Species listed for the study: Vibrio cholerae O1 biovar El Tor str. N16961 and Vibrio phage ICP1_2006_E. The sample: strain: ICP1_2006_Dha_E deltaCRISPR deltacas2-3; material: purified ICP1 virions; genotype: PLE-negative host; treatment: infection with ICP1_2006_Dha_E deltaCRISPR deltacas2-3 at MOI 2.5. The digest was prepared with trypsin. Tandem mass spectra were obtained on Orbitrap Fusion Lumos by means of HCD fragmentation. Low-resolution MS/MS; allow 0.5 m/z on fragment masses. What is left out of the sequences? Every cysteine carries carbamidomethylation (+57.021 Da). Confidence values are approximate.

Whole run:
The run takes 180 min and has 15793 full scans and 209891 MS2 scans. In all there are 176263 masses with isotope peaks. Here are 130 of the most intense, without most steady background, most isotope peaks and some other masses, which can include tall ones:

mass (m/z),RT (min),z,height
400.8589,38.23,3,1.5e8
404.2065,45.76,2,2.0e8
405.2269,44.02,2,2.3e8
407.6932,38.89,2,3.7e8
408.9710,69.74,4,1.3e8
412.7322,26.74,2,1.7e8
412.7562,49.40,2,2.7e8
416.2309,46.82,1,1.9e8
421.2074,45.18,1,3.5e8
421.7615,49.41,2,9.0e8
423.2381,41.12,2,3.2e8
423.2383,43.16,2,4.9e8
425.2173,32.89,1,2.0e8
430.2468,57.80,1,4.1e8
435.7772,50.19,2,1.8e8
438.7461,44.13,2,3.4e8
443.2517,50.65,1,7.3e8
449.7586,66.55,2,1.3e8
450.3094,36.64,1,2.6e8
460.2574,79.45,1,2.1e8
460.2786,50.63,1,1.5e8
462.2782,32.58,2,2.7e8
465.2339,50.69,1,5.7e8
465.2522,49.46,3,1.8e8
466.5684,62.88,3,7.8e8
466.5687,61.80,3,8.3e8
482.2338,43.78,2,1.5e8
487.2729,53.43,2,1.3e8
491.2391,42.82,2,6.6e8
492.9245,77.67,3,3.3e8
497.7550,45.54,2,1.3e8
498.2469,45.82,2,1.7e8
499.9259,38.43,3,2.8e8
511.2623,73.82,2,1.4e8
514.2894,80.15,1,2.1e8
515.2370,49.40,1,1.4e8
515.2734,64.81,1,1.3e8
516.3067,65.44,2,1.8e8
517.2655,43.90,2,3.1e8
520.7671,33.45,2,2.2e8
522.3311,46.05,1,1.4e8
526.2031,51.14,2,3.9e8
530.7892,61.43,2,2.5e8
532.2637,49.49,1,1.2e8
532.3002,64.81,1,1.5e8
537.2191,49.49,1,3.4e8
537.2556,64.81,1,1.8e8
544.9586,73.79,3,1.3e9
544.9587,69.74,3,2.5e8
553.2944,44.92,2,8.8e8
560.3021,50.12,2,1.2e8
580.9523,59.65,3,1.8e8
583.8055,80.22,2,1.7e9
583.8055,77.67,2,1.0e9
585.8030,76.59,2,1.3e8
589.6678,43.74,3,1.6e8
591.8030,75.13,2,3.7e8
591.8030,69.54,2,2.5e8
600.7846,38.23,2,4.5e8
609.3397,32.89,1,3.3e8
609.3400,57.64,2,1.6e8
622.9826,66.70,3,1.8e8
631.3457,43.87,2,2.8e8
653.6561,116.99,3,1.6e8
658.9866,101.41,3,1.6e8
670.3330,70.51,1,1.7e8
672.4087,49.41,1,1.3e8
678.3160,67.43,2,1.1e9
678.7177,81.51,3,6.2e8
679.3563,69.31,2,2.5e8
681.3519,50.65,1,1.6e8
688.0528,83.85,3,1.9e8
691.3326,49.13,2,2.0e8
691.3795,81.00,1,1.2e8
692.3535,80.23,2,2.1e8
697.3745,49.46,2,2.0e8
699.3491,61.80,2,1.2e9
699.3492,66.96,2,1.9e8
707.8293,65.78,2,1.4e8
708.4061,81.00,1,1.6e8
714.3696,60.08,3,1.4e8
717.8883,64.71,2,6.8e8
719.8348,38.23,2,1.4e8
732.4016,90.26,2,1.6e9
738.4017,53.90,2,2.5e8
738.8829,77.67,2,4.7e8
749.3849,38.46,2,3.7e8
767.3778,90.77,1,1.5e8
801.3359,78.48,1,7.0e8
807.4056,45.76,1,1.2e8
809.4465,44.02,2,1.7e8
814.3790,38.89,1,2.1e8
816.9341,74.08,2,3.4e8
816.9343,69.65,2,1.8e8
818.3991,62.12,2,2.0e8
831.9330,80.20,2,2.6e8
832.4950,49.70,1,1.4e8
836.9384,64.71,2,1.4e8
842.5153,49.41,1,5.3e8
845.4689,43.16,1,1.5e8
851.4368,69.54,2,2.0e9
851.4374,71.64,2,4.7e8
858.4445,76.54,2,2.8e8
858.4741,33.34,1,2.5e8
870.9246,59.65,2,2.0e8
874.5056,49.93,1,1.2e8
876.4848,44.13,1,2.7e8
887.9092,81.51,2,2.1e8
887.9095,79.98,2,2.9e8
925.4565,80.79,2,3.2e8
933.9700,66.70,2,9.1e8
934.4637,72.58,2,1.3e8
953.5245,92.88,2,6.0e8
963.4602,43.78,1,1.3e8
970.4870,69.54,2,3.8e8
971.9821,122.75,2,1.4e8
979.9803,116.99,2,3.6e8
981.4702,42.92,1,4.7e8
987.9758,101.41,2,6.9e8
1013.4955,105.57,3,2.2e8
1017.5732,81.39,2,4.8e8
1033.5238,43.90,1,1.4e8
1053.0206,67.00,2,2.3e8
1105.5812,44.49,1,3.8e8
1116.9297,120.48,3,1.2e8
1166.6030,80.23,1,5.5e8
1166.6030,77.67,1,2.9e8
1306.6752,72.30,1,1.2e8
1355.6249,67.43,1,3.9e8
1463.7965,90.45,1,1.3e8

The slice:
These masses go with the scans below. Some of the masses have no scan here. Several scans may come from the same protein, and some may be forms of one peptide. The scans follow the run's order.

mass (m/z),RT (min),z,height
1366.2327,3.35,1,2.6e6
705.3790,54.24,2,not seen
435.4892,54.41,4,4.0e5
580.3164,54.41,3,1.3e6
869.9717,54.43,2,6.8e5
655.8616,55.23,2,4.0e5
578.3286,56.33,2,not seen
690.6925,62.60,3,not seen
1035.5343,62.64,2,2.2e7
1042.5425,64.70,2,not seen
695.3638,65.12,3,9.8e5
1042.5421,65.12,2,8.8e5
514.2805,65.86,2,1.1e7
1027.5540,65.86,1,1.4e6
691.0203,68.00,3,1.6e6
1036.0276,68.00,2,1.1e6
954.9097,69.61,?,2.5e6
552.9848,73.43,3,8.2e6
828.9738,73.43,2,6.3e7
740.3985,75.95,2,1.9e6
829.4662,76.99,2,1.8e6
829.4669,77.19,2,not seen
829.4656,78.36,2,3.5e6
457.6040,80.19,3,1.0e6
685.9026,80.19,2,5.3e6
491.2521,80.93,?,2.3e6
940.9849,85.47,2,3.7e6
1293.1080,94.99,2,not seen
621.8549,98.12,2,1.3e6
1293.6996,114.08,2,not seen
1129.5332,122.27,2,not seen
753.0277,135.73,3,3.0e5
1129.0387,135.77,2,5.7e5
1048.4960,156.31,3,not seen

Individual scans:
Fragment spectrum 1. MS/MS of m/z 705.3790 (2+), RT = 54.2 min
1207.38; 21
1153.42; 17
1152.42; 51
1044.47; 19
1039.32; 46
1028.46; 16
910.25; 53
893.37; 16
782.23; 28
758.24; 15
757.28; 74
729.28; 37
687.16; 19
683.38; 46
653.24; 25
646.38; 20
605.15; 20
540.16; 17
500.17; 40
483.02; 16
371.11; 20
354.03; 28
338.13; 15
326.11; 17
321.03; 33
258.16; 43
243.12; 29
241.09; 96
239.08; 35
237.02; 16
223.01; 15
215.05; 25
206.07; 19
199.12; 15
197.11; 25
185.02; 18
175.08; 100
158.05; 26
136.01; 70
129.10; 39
Identified fragments: 175.08 = y1 +R, 338.13 = y2 +Y, 258.16 = b2 +TR, 371.11 = b3 +L, 500.17 = b4 +E, 158.05 = y1-NH3, 241.09 = b2-NH3, 354.03 = b3-NH3, 483.02 = b4-NH3, 136.01 = immonium Y
Hits:
1. TRLEVEIETYR isolated at M+1 (confidence 0.25)
2. IEIAADGSLLDHR (confidence 0.25)

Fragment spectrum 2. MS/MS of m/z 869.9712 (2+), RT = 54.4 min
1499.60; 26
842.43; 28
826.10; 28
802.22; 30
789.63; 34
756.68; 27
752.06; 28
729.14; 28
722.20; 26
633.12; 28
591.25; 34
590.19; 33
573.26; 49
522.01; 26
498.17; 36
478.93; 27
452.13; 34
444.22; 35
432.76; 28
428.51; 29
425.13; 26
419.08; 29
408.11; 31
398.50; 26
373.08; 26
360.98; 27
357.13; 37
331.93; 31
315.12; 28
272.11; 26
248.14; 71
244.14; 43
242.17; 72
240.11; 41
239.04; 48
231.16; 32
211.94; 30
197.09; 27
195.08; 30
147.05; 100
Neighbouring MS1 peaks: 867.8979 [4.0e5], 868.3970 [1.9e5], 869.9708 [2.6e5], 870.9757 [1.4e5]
Identified fragments: 147.05 = y1 +K, 248.14 = y2 +T, 590.19 = y5 +TQL, 242.17 = b2 +IK, 357.13 = b3 +D, 573.26 = b5 +TD
Hits:
1. IKDTDFAKETTQLTK (confidence 0.99)

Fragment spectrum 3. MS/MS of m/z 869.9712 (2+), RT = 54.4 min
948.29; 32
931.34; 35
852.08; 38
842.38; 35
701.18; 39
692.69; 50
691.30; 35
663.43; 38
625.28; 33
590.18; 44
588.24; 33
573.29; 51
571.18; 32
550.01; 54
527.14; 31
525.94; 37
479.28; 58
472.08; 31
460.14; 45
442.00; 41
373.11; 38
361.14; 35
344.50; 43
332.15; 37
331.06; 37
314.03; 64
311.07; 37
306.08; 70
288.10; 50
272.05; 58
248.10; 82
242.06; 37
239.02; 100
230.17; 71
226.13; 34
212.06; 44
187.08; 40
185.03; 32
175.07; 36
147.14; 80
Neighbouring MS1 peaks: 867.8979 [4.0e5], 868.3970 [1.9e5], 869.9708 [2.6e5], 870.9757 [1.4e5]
Same precursor as scan 2 and at about the same time. Recurring here: that scan's b2, b5, y1, y2 and y5.
Identified fragments: 147.14 = y1 +K, 248.10 = y2 +T, 361.14 = y3 +L, 590.18 = y5 +TQ, 691.30 = y6 +T, 948.29 = y8 +KE, 242.06 = b2 +IK, 573.29 = b5 +DTD
Hits:
1. IKDTDFAKETTQLTK (confidence 0.99)

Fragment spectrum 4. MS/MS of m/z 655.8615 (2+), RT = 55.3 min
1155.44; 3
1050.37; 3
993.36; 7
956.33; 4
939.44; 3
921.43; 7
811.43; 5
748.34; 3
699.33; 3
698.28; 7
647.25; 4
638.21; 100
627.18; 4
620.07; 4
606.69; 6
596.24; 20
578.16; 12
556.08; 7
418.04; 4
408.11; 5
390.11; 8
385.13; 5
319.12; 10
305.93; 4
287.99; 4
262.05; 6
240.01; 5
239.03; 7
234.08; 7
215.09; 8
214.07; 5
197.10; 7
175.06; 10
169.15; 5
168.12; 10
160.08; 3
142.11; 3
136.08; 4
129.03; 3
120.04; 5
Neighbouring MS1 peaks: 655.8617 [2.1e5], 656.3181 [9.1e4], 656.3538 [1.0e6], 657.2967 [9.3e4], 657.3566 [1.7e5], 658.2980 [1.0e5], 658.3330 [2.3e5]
Identified fragments: 175.06 = y1 +R, 287.99 = y2 +I, 385.13 = y3 +P, 627.18 = y5 +NQ, 698.28 = y6 +A, 811.43 = y7 +L, 939.44 = y8 +Q, 921.43 = y8-H2O, 596.24 = b5-NH3, 215.09 = a2, 699.33 = y6 iso1
Hits:
1. ELEQLANQPIR (confidence 0.99)

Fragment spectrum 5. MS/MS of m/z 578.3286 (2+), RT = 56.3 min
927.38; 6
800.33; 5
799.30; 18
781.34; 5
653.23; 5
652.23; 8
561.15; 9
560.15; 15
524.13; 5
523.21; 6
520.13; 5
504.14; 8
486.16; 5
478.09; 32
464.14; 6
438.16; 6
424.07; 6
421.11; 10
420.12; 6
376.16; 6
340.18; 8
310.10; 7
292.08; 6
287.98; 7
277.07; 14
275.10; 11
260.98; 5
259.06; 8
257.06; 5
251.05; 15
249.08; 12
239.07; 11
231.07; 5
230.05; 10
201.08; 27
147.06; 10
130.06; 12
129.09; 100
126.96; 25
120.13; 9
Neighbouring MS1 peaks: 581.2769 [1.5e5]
Identified fragments: 147.06 = y1 +K, 275.10 = y2 +K, 376.16 = y3 +T, 523.21 = y4 +F, 652.23 = y5 +E, 799.30 = y6 +F, 927.38 = y7 +K, 464.14 = y7 2+, 504.14 = b4, 129.09 = y1-H2O, 257.06 = y2-H2O, 781.34 = y6-H2O, 340.18 = b3-NH3, 486.16 = b4-H2O, 201.08 = a2, 120.13 = immonium F, 800.33 = y6 iso1
Hits:
1. DLKFEFTKK (confidence 0.99)

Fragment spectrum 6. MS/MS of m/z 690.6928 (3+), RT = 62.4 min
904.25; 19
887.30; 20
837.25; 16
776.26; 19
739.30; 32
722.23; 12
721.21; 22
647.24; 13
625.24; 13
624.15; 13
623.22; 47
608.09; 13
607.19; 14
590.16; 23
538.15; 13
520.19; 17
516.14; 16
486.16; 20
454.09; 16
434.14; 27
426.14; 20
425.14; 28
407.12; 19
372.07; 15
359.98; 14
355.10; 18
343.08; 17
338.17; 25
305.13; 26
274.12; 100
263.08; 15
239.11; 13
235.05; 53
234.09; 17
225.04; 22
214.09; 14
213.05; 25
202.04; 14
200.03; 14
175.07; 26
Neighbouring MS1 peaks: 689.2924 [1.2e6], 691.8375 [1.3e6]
Identified fragments: 234.09 = y2 +SK, 305.13 = y3 +A, 434.14 = y4 +E, 647.24 = y6 +NV, 776.26 = y7 +E, 904.25 = y8 +Q, 338.17 = b3 +LSH, 425.14 = b4 +S, 213.05 = b4 2+, 538.15 = b5 +I, 739.30 = b7 +SN, 887.30 = y8-NH3, 407.12 = b4-H2O, 520.19 = b5-H2O, 721.21 = b7-H2O, 722.23 = b7-H2O iso1
Hits:
1. LSHSISNLSNIQENVEASK (confidence 0.99)

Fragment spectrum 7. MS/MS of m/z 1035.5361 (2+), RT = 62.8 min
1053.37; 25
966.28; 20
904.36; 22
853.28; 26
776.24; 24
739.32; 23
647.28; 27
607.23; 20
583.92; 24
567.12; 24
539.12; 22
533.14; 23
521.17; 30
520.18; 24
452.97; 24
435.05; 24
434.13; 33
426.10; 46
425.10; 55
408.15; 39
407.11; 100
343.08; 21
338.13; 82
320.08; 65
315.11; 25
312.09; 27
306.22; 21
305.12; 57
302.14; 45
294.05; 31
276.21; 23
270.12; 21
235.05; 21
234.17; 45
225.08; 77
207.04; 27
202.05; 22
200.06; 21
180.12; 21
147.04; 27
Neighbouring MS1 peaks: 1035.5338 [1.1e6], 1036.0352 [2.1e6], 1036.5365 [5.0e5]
The same neutral mass as scan 6, in a different charge state and at about the same time. Recurring here: that scan's b4, b7, y2, y3, y4, y6, y7 and y8.
Identified fragments: 147.04 = y1 +K, 234.17 = y2 +S, 305.12 = y3 +A, 434.13 = y4 +E, 533.14 = y5 +V, 647.28 = y6 +N, 776.24 = y7 +E, 904.36 = y8 +Q, 338.13 = b3 +LSH, 425.10 = b4 +S, 739.32 = b7 +ISN, 1053.37 = b10 +LSN, 583.92 = b11 2+ +I, 320.08 = b3-H2O, 407.11 = b4-H2O, 520.18 = b5-H2O, 607.23 = b6-H2O, 408.15 = b4-H2O iso1
Hits:
1. LSHSISNLSNIQENVEASK (confidence 0.99)

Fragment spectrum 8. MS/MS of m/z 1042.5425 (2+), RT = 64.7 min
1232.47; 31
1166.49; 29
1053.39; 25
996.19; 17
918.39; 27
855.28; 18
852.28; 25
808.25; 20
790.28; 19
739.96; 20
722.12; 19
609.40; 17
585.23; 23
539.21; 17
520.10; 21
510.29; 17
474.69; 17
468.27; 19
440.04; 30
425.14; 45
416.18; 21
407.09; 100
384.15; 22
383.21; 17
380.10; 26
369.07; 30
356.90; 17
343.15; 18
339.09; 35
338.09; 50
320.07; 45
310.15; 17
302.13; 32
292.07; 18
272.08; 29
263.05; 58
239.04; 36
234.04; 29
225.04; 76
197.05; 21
Identified fragments: 234.04 = y2 +SK, 790.28 = y7, 918.39 = y8 +Q, 1232.47 = y11 +SNI, 338.09 = b3 +LSH, 425.14 = b4 +S, 852.28 = b8, 1053.39 = b10 +SN, 1166.49 = b11 +I, 416.18 = y4-H2O, 320.07 = b3-H2O, 407.09 = b4-H2O, 520.10 = b5-H2O, 310.15 = a3, 510.29 = a5
Hits:
1. LSHSISNLSNIQE[Methyl]NVEASK (confidence 0.30)
2. LSHSISNLSNIQENVE[Methyl]ASK (confidence 0.10)

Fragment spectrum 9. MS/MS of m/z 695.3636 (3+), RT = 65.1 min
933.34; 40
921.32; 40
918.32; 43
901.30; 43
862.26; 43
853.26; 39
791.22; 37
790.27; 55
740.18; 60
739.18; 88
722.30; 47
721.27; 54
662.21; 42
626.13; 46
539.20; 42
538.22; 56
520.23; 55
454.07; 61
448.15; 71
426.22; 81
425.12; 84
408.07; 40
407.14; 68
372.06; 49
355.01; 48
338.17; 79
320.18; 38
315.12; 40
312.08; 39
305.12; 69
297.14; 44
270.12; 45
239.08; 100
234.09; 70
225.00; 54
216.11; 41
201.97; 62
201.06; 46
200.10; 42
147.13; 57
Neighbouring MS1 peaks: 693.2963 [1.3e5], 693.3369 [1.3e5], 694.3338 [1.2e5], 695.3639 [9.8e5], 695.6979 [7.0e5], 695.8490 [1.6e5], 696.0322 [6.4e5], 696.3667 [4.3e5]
Compared with scan 7, this peptide measures about 14.01 Da heavier. Shared peaks include that scan's b3, b4, y1, y2 and y3. Shifted by that mass: scan 7's y4 to 448.15, y7 to 790.27, y8 to 918.32.
Identified fragments: 147.13 = y1 +K, 234.09 = y2 +S, 305.12 = y3 +A, 448.15 = y4 +E[Methyl], 790.27 = y7 +ENV, 918.32 = y8 +Q, 201.06 = b2 +LS, 338.17 = b3 +H, 425.12 = b4 +S, 538.22 = b5 +I, 407.14 = b4-H2O, 520.23 = b5-H2O
Hits:
1. LSHSISNLSNIQENVE[Methyl]ASK (confidence 0.75)
2. LSHSISNLSNIQE[Methyl]NVEASK (confidence 0.10)

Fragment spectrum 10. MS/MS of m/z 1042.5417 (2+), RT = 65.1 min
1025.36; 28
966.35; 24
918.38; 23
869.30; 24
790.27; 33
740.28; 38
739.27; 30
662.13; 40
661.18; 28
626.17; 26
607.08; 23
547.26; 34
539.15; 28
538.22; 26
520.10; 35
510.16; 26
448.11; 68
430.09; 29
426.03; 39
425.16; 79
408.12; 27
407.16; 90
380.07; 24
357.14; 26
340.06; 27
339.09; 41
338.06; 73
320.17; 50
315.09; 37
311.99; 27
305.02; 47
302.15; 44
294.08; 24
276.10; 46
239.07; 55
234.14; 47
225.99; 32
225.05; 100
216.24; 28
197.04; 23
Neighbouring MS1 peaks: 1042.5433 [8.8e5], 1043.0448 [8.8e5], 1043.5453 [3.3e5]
Compared with scan 7, this peptide measures about 14.01 Da heavier. Recurring here: that scan's b3, b4, b7, y2 and y3. Moved by the same mass: that scan's y4 to 448.11, y5 to 547.26, y6 to 661.18, y7 to 790.27, y8 to 918.38.
Identified fragments: 234.14 = y2 +SK, 305.02 = y3 +A, 448.11 = y4 +E[Methyl], 547.26 = y5 +V, 661.18 = y6 +N, 790.27 = y7 +E, 918.38 = y8 +Q, 338.06 = b3 +LSH, 425.16 = b4 +S, 538.22 = b5 +I, 739.27 = b7 +SN, 430.09 = y4-H2O, 320.17 = b3-H2O, 407.16 = b4-H2O, 520.10 = b5-H2O, 607.08 = b6-H2O, 510.16 = a5, 408.12 = b4-H2O iso1
Hits:
1. LSHSISNLSNIQENVE[Methyl]ASK (confidence 0.90)

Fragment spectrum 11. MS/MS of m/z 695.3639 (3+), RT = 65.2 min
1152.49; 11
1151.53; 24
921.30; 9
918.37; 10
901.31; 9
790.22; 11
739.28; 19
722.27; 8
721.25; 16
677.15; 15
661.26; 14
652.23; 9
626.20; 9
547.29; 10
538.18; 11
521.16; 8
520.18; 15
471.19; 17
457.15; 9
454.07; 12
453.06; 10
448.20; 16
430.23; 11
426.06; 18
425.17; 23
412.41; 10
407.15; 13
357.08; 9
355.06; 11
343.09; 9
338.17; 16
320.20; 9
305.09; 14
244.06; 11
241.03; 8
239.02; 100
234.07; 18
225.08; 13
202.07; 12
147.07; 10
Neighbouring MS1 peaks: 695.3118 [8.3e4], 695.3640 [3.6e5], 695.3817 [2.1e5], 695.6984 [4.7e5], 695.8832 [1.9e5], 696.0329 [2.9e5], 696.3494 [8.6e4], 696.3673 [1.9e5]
Same neutral mass as scan 10, in a different charge state and at about the same time. Recurring here: scan 10's b7, y2, y3, y4, y5, y6, y7 and y8.
Identified fragments: 147.07 = y1 +K, 234.07 = y2 +S, 305.09 = y3 +A, 448.20 = y4 +E[Methyl], 547.29 = y5 +V, 661.26 = y6 +N, 790.22 = y7 +E, 918.37 = y8 +Q, 338.17 = b3 +LSH, 425.17 = b4 +S, 538.18 = b5 +I, 739.28 = b7 +SN, 430.23 = y4-H2O, 901.31 = y8-NH3, 407.15 = b4-H2O, 520.18 = b5-H2O, 721.25 = b7-H2O or y13-H2O 2+
Hits:
1. LSHSISNLSNIQENVE[Methyl]ASK (confidence 0.90)

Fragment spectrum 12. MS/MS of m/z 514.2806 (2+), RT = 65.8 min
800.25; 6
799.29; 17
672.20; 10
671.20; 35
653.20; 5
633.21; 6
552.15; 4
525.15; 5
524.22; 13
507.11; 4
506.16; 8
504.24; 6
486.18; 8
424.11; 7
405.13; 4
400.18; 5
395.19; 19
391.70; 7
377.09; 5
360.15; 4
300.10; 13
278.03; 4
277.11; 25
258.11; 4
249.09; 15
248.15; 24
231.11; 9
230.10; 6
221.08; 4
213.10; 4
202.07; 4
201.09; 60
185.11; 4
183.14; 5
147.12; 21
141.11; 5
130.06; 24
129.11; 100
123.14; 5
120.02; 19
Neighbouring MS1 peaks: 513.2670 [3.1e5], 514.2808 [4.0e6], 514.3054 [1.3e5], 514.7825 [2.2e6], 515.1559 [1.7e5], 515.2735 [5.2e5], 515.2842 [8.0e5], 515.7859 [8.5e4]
Against scan 5, this peptide measures about 128.10 Da lighter. Recurring here: that scan's b4 and y1. Shifted by that mass: scan 5's y3 to 248.15 (y2 here), y4 to 395.19 (y3 here), y5 to 524.22 (y4 here), y6 to 671.20 (y5 here), y7 to 799.29 (y6 here).
Identified fragments: 147.12 = y1 +K, 248.15 = y2 +T, 395.19 = y3 +F, 524.22 = y4 +E, 671.20 = y5 +F, 799.29 = y6 +K, 400.18 = y6 2+, 504.24 = b4, 633.21 = b5 +E, 129.11 = y1-H2O, 230.10 = y2-H2O, 231.11 = y2-NH3, 377.09 = y3-H2O, 653.20 = y5-H2O, 486.18 = b4-H2O, 201.09 = a2, 120.02 = immonium F, 525.15 = y4 iso1, 672.20 = y5 iso1, 800.25 = y6 iso1
Hits:
1. DLKFEFTK (confidence 0.99)

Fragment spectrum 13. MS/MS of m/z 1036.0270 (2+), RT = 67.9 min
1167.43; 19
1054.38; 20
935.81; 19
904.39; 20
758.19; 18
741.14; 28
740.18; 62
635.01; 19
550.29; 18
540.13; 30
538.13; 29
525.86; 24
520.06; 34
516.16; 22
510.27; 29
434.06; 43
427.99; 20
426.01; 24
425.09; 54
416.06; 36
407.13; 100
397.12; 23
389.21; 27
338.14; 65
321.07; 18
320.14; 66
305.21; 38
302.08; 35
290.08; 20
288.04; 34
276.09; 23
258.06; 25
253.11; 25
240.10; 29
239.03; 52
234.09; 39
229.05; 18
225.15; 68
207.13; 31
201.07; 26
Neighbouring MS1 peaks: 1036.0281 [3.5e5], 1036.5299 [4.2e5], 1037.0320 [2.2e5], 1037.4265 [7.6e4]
Against scan 7, this peptide measures about 0.98 Da heavier. Recurring here: that scan's b3, b4, y2, y3, y4 and y8.
Identified fragments: 234.09 = y2 +SK, 305.21 = y3 +A, 434.06 = y4 +E, 904.39 = y8, 935.81 = y17 2+, 201.07 = b2 +LS, 338.14 = b3 +H, 425.09 = b4 +S, 538.13 = b5 +I, 740.18 = b7 +SN[Deamidated], 1054.38 = b10 +LSN, 1167.43 = b11 +I, 516.16 = y5-NH3, 320.14 = b3-H2O, 407.13 = b4-H2O, 520.06 = b5-H2O, 397.12 = a4, 510.27 = a5, 758.19 = y7-H2O or y14-H2O 2+, 741.14 = b7 iso1
Hits:
1. LSHSISN[Deamidated]LSNIQENVEASK (confidence 0.90)
2. LSHSISNLSN[Deamidated]IQENVEASK (confidence 0.05)

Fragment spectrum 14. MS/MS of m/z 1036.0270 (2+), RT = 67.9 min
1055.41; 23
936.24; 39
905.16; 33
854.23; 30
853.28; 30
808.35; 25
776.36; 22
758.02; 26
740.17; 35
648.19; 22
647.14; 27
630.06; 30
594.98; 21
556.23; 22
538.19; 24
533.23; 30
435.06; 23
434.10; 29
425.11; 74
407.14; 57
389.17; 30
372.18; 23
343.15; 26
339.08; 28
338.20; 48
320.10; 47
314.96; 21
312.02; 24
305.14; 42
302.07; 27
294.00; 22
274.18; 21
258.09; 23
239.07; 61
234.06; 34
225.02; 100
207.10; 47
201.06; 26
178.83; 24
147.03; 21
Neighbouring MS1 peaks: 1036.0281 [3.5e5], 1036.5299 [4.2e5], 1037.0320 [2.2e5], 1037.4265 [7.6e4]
Same precursor as scan 13 and at about the same time. The peaks in common include that scan's b3, b4, b5, b7, y2, y3, y4 and y17 2+.
Identified fragments: 147.03 = y1 +K, 234.06 = y2 +S, 305.14 = y3 +A, 434.10 = y4 +E, 533.23 = y5 +V, 647.14 = y6 +N, 776.36 = y7 +E, 936.24 = y17 2+, 201.06 = b2 +LS, 338.20 = b3 +H, 425.11 = b4 +S, 538.19 = b5 +I, 740.17 = b7 +SN[Deamidated], 853.28 = b8 +L, 320.10 = b3-H2O, 407.14 = b4-H2O
Hits:
1. LSHSISN[Deamidated]LSNIQENVEASK (confidence 0.80)
2. LSHSISNLSNIQ[Deamidated]ENVEASK (confidence 0.15)

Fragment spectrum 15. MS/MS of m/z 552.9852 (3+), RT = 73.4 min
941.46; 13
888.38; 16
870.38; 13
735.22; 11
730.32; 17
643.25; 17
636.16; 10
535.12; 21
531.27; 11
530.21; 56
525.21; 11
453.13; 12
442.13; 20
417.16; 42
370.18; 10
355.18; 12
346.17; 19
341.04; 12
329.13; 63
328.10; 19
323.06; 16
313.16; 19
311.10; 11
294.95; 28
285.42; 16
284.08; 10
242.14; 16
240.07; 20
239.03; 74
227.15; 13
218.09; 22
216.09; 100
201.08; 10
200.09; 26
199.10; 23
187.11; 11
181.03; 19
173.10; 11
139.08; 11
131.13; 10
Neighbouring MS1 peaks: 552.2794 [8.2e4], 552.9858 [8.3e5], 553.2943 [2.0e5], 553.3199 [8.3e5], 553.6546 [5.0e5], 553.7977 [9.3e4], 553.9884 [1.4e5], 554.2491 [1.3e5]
Identified fragments: 218.09 = y2 +AK, 346.17 = y3 +Q, 417.16 = y4 +A, 530.21 = y5 +L, 643.25 = y6 +I, 730.32 = y7 +S, 888.38 = y9 +GT, 216.09 = b2 +SQ, 329.13 = b3 +I, 442.13 = b4 +L, 200.09 = y2-H2O, 328.10 = y3-H2O, 870.38 = y9-H2O, 941.46 = y10-H2O, 311.10 = b3-H2O, 531.27 = y5 iso1
Hits:
1. SQILQQAGTSILAQAK (confidence 0.99)

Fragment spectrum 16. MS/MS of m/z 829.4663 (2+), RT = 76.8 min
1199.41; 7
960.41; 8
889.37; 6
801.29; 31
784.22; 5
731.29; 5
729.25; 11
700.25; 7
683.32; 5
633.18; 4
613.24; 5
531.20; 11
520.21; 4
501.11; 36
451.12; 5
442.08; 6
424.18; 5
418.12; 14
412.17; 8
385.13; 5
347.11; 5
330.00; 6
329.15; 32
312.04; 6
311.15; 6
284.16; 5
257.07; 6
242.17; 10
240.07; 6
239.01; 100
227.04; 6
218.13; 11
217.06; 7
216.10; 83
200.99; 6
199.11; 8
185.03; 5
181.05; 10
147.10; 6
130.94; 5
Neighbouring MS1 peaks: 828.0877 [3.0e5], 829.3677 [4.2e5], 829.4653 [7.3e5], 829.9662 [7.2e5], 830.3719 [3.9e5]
Compared with scan 15, this peptide measures about 0.98 Da heavier. Shared peaks include scan 15's b2, b3, b4 and y2.
Identified fragments: 147.10 = y1 +K, 218.13 = y2 +A, 347.11 = y3 +Q[Deamidated], 418.12 = y4 +A, 531.20 = y5 +L, 731.29 = y7 +SI, 889.37 = y9 +GT, 960.41 = y10 +A, 216.10 = b2 +SQ, 329.15 = b3 +I, 442.08 = b4 +L, 200.99 = y2-NH3, 199.11 = b2-NH3, 311.15 = b3-H2O, 424.18 = b4-H2O
Hits:
1. SQILQQAGTSILAQ[Deamidated]AK (confidence 0.98)

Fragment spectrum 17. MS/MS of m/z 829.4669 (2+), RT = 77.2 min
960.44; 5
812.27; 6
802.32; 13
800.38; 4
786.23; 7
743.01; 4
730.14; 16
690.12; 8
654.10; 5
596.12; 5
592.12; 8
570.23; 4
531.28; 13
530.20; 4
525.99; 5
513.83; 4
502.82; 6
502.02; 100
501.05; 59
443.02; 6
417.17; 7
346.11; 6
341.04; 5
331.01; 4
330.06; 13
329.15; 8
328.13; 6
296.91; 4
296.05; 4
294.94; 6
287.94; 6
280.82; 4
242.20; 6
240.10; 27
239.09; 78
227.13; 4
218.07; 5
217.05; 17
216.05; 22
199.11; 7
Compared with scan 15, this peptide measures about 0.99 Da heavier. The peaks in common include scan 15's y2, y3, y4 and y5.
Identified fragments: 218.07 = y2 +AK, 346.11 = y3 +Q, 417.17 = y4 +A, 530.20 = y5 +L, 330.06 = b3 +SQ[Deamidated]I, 443.02 = b4 +L, 328.13 = y3-H2O, 329.15 = y3-NH3, 199.11 = b2-H2O
Hits:
1. SQ[Deamidated]ILQQAGTSILAQAK (confidence 0.75)
2. SQILQQ[Deamidated]AGTSILAQAK (confidence 0.05)

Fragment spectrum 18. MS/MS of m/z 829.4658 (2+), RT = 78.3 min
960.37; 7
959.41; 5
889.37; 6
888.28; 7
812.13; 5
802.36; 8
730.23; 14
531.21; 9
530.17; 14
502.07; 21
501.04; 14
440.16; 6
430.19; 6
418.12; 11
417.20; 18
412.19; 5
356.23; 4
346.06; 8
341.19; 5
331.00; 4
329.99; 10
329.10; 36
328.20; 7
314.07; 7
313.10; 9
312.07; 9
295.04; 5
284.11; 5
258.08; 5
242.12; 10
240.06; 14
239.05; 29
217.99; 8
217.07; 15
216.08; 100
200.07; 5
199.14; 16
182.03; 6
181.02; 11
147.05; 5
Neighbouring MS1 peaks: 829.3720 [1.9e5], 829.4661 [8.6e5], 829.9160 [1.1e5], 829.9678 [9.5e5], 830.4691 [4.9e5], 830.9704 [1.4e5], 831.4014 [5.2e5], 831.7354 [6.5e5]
Identified fragments: 147.05 = y1 +K, 346.06 = y3 +QA, 417.20 = y4 +A, 530.17 = y5 +L, 730.23 = y7 +SI, 888.28 = y9 +GT, 959.41 = y10 +A, 216.08 = b2 +SQ, 329.10 = b3 +I, 328.20 = y3-H2O, 312.07 = b3-NH3
Hits:
1. SQILQQ[Deamidated]AGTSILAQAK (confidence 0.40)
2. SQILQ[Deamidated]QAGTSILAQAK (confidence 0.40)
3. SQ[Deamidated]ILQQAGTSILAQAK (confidence 0.10)

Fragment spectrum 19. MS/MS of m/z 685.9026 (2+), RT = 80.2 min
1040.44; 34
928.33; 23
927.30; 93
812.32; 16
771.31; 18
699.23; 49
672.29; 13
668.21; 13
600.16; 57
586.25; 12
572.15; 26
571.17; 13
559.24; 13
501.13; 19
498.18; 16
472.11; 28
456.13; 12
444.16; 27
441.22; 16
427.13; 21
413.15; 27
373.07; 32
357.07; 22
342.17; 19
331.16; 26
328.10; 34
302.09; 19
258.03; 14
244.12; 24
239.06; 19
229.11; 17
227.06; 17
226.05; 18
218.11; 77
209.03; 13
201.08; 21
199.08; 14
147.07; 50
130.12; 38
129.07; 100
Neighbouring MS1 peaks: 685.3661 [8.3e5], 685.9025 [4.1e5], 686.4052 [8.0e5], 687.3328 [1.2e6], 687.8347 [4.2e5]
Identified fragments: 147.07 = y1 +K, 218.11 = y2 +A, 331.16 = y3 +I, 444.16 = y4 +I, 559.24 = y5 +D, 672.29 = y6 +L, 771.31 = y7 +V, 244.12 = b2 +KD, 501.13 = b5 +GEA, 600.16 = b6 +V, 699.23 = b7 +V, 812.32 = b8 +L, 927.30 = b9 +D, 1040.44 = b10 +I, 129.07 = y1-H2O, 201.08 = y2-NH3, 226.05 = b2-H2O, 413.15 = b4-NH3, 572.15 = a6, 928.33 = b9 iso1
Hits:
1. KDGEAVVLDIIAK (confidence 0.99)

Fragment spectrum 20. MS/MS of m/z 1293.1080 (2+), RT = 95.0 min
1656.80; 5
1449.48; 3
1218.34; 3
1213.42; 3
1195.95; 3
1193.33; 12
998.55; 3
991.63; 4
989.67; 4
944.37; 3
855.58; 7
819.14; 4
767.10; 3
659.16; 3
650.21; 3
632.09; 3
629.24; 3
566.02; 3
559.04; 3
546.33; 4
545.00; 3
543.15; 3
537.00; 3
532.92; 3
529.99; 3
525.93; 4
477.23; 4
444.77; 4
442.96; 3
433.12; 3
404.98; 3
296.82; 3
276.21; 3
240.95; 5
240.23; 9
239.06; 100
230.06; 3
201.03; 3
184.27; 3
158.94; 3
Identified fragments: no ion series assigned
Hits: no confident match

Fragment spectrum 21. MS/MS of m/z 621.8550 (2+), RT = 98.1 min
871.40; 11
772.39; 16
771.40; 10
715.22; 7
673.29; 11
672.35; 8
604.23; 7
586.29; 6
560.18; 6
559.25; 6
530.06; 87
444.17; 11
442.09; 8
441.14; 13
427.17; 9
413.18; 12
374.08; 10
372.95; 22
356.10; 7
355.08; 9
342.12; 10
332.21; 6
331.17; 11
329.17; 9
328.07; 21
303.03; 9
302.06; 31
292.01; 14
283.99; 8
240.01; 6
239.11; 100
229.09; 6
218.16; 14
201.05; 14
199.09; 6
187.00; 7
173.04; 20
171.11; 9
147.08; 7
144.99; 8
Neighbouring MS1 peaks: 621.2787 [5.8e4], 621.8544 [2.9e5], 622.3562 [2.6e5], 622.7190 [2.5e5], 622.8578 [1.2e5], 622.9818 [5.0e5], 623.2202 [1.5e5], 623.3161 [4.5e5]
Against scan 19, this peptide measures about 128.10 Da lighter. The peaks in common include scan 19's y1, y2, y3, y5, y6 and y7. Moved by the same mass: that scan's b5 to 372.95 (b4 here).
Identified fragments: 147.08 = y1 +K, 218.16 = y2 +A, 331.17 = y3 +I, 559.25 = y5 +DI, 672.35 = y6 +L, 771.40 = y7 +V, 173.04 = b2 +DG, 302.06 = b3 +E, 372.95 = b4 +A, 201.05 = y2-NH3, 283.99 = b3-H2O, 355.08 = b4-H2O, 144.99 = a2, 444.17 = y4 or a5
Hits:
1. DGEAVVLDIIAK (confidence 0.99)

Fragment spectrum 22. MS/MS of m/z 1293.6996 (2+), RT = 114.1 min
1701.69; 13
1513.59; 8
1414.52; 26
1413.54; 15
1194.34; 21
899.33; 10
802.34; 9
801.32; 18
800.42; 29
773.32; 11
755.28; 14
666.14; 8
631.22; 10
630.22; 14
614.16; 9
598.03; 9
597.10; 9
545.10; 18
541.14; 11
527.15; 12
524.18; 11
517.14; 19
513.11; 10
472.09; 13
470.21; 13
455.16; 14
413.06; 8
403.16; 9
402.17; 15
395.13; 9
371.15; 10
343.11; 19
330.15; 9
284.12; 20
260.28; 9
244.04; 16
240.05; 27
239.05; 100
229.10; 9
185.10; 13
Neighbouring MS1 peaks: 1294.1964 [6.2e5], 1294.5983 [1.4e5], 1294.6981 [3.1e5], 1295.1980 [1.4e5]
Identified fragments: 402.17 = y4, 517.14 = y5 +D, 630.22 = y6 +I, 899.33 = y9 +VGI, 1413.54 = y15, 545.10 = b5, 773.32 = b7 +ID, 185.10 = b2-H2O, 284.12 = b3-H2O, 413.06 = b4-NH3, 527.15 = b5-H2O, 755.28 = b7-H2O, 800.42 = y8 or y17 2+
Hits:
1. TTVQDIDITSVGGSQNAVGIIDAALK (confidence 0.90)

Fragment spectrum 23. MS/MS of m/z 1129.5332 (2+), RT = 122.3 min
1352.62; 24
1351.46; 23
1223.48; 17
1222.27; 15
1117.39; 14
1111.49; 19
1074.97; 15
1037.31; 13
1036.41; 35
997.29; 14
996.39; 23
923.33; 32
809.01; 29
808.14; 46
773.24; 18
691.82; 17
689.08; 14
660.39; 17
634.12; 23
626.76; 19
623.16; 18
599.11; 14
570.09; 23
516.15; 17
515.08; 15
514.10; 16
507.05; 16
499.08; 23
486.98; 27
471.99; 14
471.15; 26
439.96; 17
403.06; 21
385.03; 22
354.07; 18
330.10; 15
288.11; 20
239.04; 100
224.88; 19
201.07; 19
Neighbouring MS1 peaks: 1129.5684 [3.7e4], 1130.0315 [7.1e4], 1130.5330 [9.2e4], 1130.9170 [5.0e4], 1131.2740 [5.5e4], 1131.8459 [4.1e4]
Identified fragments: 623.16 = y5, 808.14 = y7 +GQ, 923.33 = y8 +N[Deamidated], 1036.41 = y9 +I, 288.11 = b3 +DGD, 403.06 = b4 +D, 516.15 = b5 +I, 1222.27 = b11, 385.03 = b4-H2O, 809.01 = y7 iso1, 1037.31 = y9 iso1
Hits:
1. DGDDIEELATYIN[Deamidated]GQTDLFK (confidence 0.80)
2. DGDDIEELATYINGQ[Deamidated]TDLFK (confidence 0.05)

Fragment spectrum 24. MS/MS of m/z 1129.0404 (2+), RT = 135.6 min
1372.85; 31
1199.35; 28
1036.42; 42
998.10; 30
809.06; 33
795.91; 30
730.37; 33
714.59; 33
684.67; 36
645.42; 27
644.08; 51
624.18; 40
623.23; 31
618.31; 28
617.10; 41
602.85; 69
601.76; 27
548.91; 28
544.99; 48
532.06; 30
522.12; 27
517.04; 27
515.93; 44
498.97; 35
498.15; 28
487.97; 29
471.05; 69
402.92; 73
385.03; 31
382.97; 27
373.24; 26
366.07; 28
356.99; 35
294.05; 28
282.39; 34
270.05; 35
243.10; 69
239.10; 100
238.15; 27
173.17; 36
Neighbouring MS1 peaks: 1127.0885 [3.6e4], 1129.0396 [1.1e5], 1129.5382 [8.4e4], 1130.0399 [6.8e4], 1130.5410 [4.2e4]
Identified fragments: 294.05 = y2 +FK, 522.12 = y4 +DL, 623.23 = y5 +T, 173.17 = b2 +DG, 402.92 = b4 +DD, 515.93 = b5 +I, 645.42 = b6 +E, 270.05 = b3-H2O, 385.03 = b4-H2O, 498.15 = b5-H2O, 487.97 = a5, 617.10 = a6
Hits:
1. DGDDIEELATYINGQTDLFK (confidence 0.90)

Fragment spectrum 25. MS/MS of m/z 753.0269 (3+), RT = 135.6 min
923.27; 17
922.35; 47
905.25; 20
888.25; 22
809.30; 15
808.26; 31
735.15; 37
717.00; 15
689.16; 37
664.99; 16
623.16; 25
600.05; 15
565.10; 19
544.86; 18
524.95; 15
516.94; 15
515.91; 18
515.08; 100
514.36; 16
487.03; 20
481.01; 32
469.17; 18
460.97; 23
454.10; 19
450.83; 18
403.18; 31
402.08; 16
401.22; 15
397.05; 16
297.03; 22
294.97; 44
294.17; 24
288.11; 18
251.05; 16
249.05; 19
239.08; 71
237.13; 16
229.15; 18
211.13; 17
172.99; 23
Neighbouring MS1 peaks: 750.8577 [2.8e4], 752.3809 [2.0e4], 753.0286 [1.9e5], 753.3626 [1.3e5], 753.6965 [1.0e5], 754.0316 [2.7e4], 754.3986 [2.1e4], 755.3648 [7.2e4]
The same neutral mass as scan 24, at another charge and at about the same time. Shared peaks include scan 24's b2, b4, y2 and y5.
Identified fragments: 294.17 = y2 +FK, 623.16 = y5 +TDL, 808.26 = y7 +GQ, 922.35 = y8 +N, 600.05 = y10 2+ +YI, 172.99 = b2 +DG, 288.11 = b3 +D, 403.18 = b4 +D, 809.30 = y7 iso1, 923.27 = y8 iso1
Hits:
1. DGDDIEELATYINGQTDLFK (confidence 0.90)

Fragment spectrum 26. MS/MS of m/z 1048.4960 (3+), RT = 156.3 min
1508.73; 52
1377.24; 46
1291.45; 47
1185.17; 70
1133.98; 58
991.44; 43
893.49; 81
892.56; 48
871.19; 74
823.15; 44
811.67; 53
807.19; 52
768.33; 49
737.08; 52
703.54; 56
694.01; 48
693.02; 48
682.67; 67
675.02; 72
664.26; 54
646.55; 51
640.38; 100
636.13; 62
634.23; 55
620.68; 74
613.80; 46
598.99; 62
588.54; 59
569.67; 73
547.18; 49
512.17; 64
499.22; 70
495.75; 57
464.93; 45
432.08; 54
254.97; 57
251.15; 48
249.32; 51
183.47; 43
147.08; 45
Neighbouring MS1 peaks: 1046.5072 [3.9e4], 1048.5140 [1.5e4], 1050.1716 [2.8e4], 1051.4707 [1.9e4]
Identified fragments: no ion series assigned
Hits: no confident match

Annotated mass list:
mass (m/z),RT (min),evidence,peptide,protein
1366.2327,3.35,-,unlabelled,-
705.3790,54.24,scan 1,TRLEVEIETYR isolated at M+1 (only a guess),-
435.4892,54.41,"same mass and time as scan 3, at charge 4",IKDTDFAKETTQLTK,flaA
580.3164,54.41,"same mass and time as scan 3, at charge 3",IKDTDFAKETTQLTK,flaA
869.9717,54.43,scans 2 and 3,IKDTDFAKETTQLTK,flaA
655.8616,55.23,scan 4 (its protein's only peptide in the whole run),ELEQLANQPIR,Phospholipid-binding protein MlaC (Q9KP59) (rests on one peptide)
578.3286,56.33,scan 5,DLKFEFTKK,flaA
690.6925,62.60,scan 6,LSHSISNLSNIQENVEASK,flaA
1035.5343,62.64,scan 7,LSHSISNLSNIQENVEASK,flaA
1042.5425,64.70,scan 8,LSHSISNLSNIQE[Methyl]NVEASK (only a guess),"flaA, if the peptide is right"
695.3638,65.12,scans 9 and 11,LSHSISNLSNIQENVE[Methyl]ASK,flaA
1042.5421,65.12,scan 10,LSHSISNLSNIQENVE[Methyl]ASK,flaA
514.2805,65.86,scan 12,DLKFEFTK,flaA
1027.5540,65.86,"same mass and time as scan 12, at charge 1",DLKFEFTK,flaA
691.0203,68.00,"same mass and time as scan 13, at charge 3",LSHSISN[Deamidated]LSNIQENVEASK (site uncertain),flaA
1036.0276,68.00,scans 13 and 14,LSHSISN[Deamidated]LSNIQENVEASK (site uncertain),flaA
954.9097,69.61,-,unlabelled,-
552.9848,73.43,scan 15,SQILQQAGTSILAQAK,flaA
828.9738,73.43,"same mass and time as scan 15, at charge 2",SQILQQAGTSILAQAK,flaA
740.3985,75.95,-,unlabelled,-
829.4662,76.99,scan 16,SQILQQAGTSILAQ[Deamidated]AK,flaA
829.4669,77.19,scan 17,SQ[Deamidated]ILQQAGTSILAQAK (site uncertain),flaA
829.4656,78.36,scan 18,SQILQQ[Deamidated]AGTSILAQAK (site uncertain),flaA
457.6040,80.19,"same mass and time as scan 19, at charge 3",KDGEAVVLDIIAK,flaA
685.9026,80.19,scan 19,KDGEAVVLDIIAK,flaA
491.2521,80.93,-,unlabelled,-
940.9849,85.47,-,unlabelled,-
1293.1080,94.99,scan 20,unlabelled,-
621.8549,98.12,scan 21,DGEAVVLDIIAK,flaA
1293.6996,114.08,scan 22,TTVQDIDITSVGGSQNAVGIIDAALK,flaA
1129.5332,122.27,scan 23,DGDDIEELATYIN[Deamidated]GQTDLFK (site uncertain),flaA
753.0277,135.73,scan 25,DGDDIEELATYINGQTDLFK,flaA
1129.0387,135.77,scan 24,DGDDIEELATYINGQTDLFK,flaA
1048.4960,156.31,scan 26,unlabelled,-

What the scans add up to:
- Scans 2, 3, 5, 6, 7, 9, 10, 11, 12, 13, 14, 15, 16, 17, 18, 19, 21, 22, 23, 24 and 25: 9 peptides of Flagellin A (flaA, P0C6C3, Vibrio cholerae). These scans cover residues 194-234, 276-301, 317-335 and 338-368 of its 379 residues. Scan 8 may belong here too.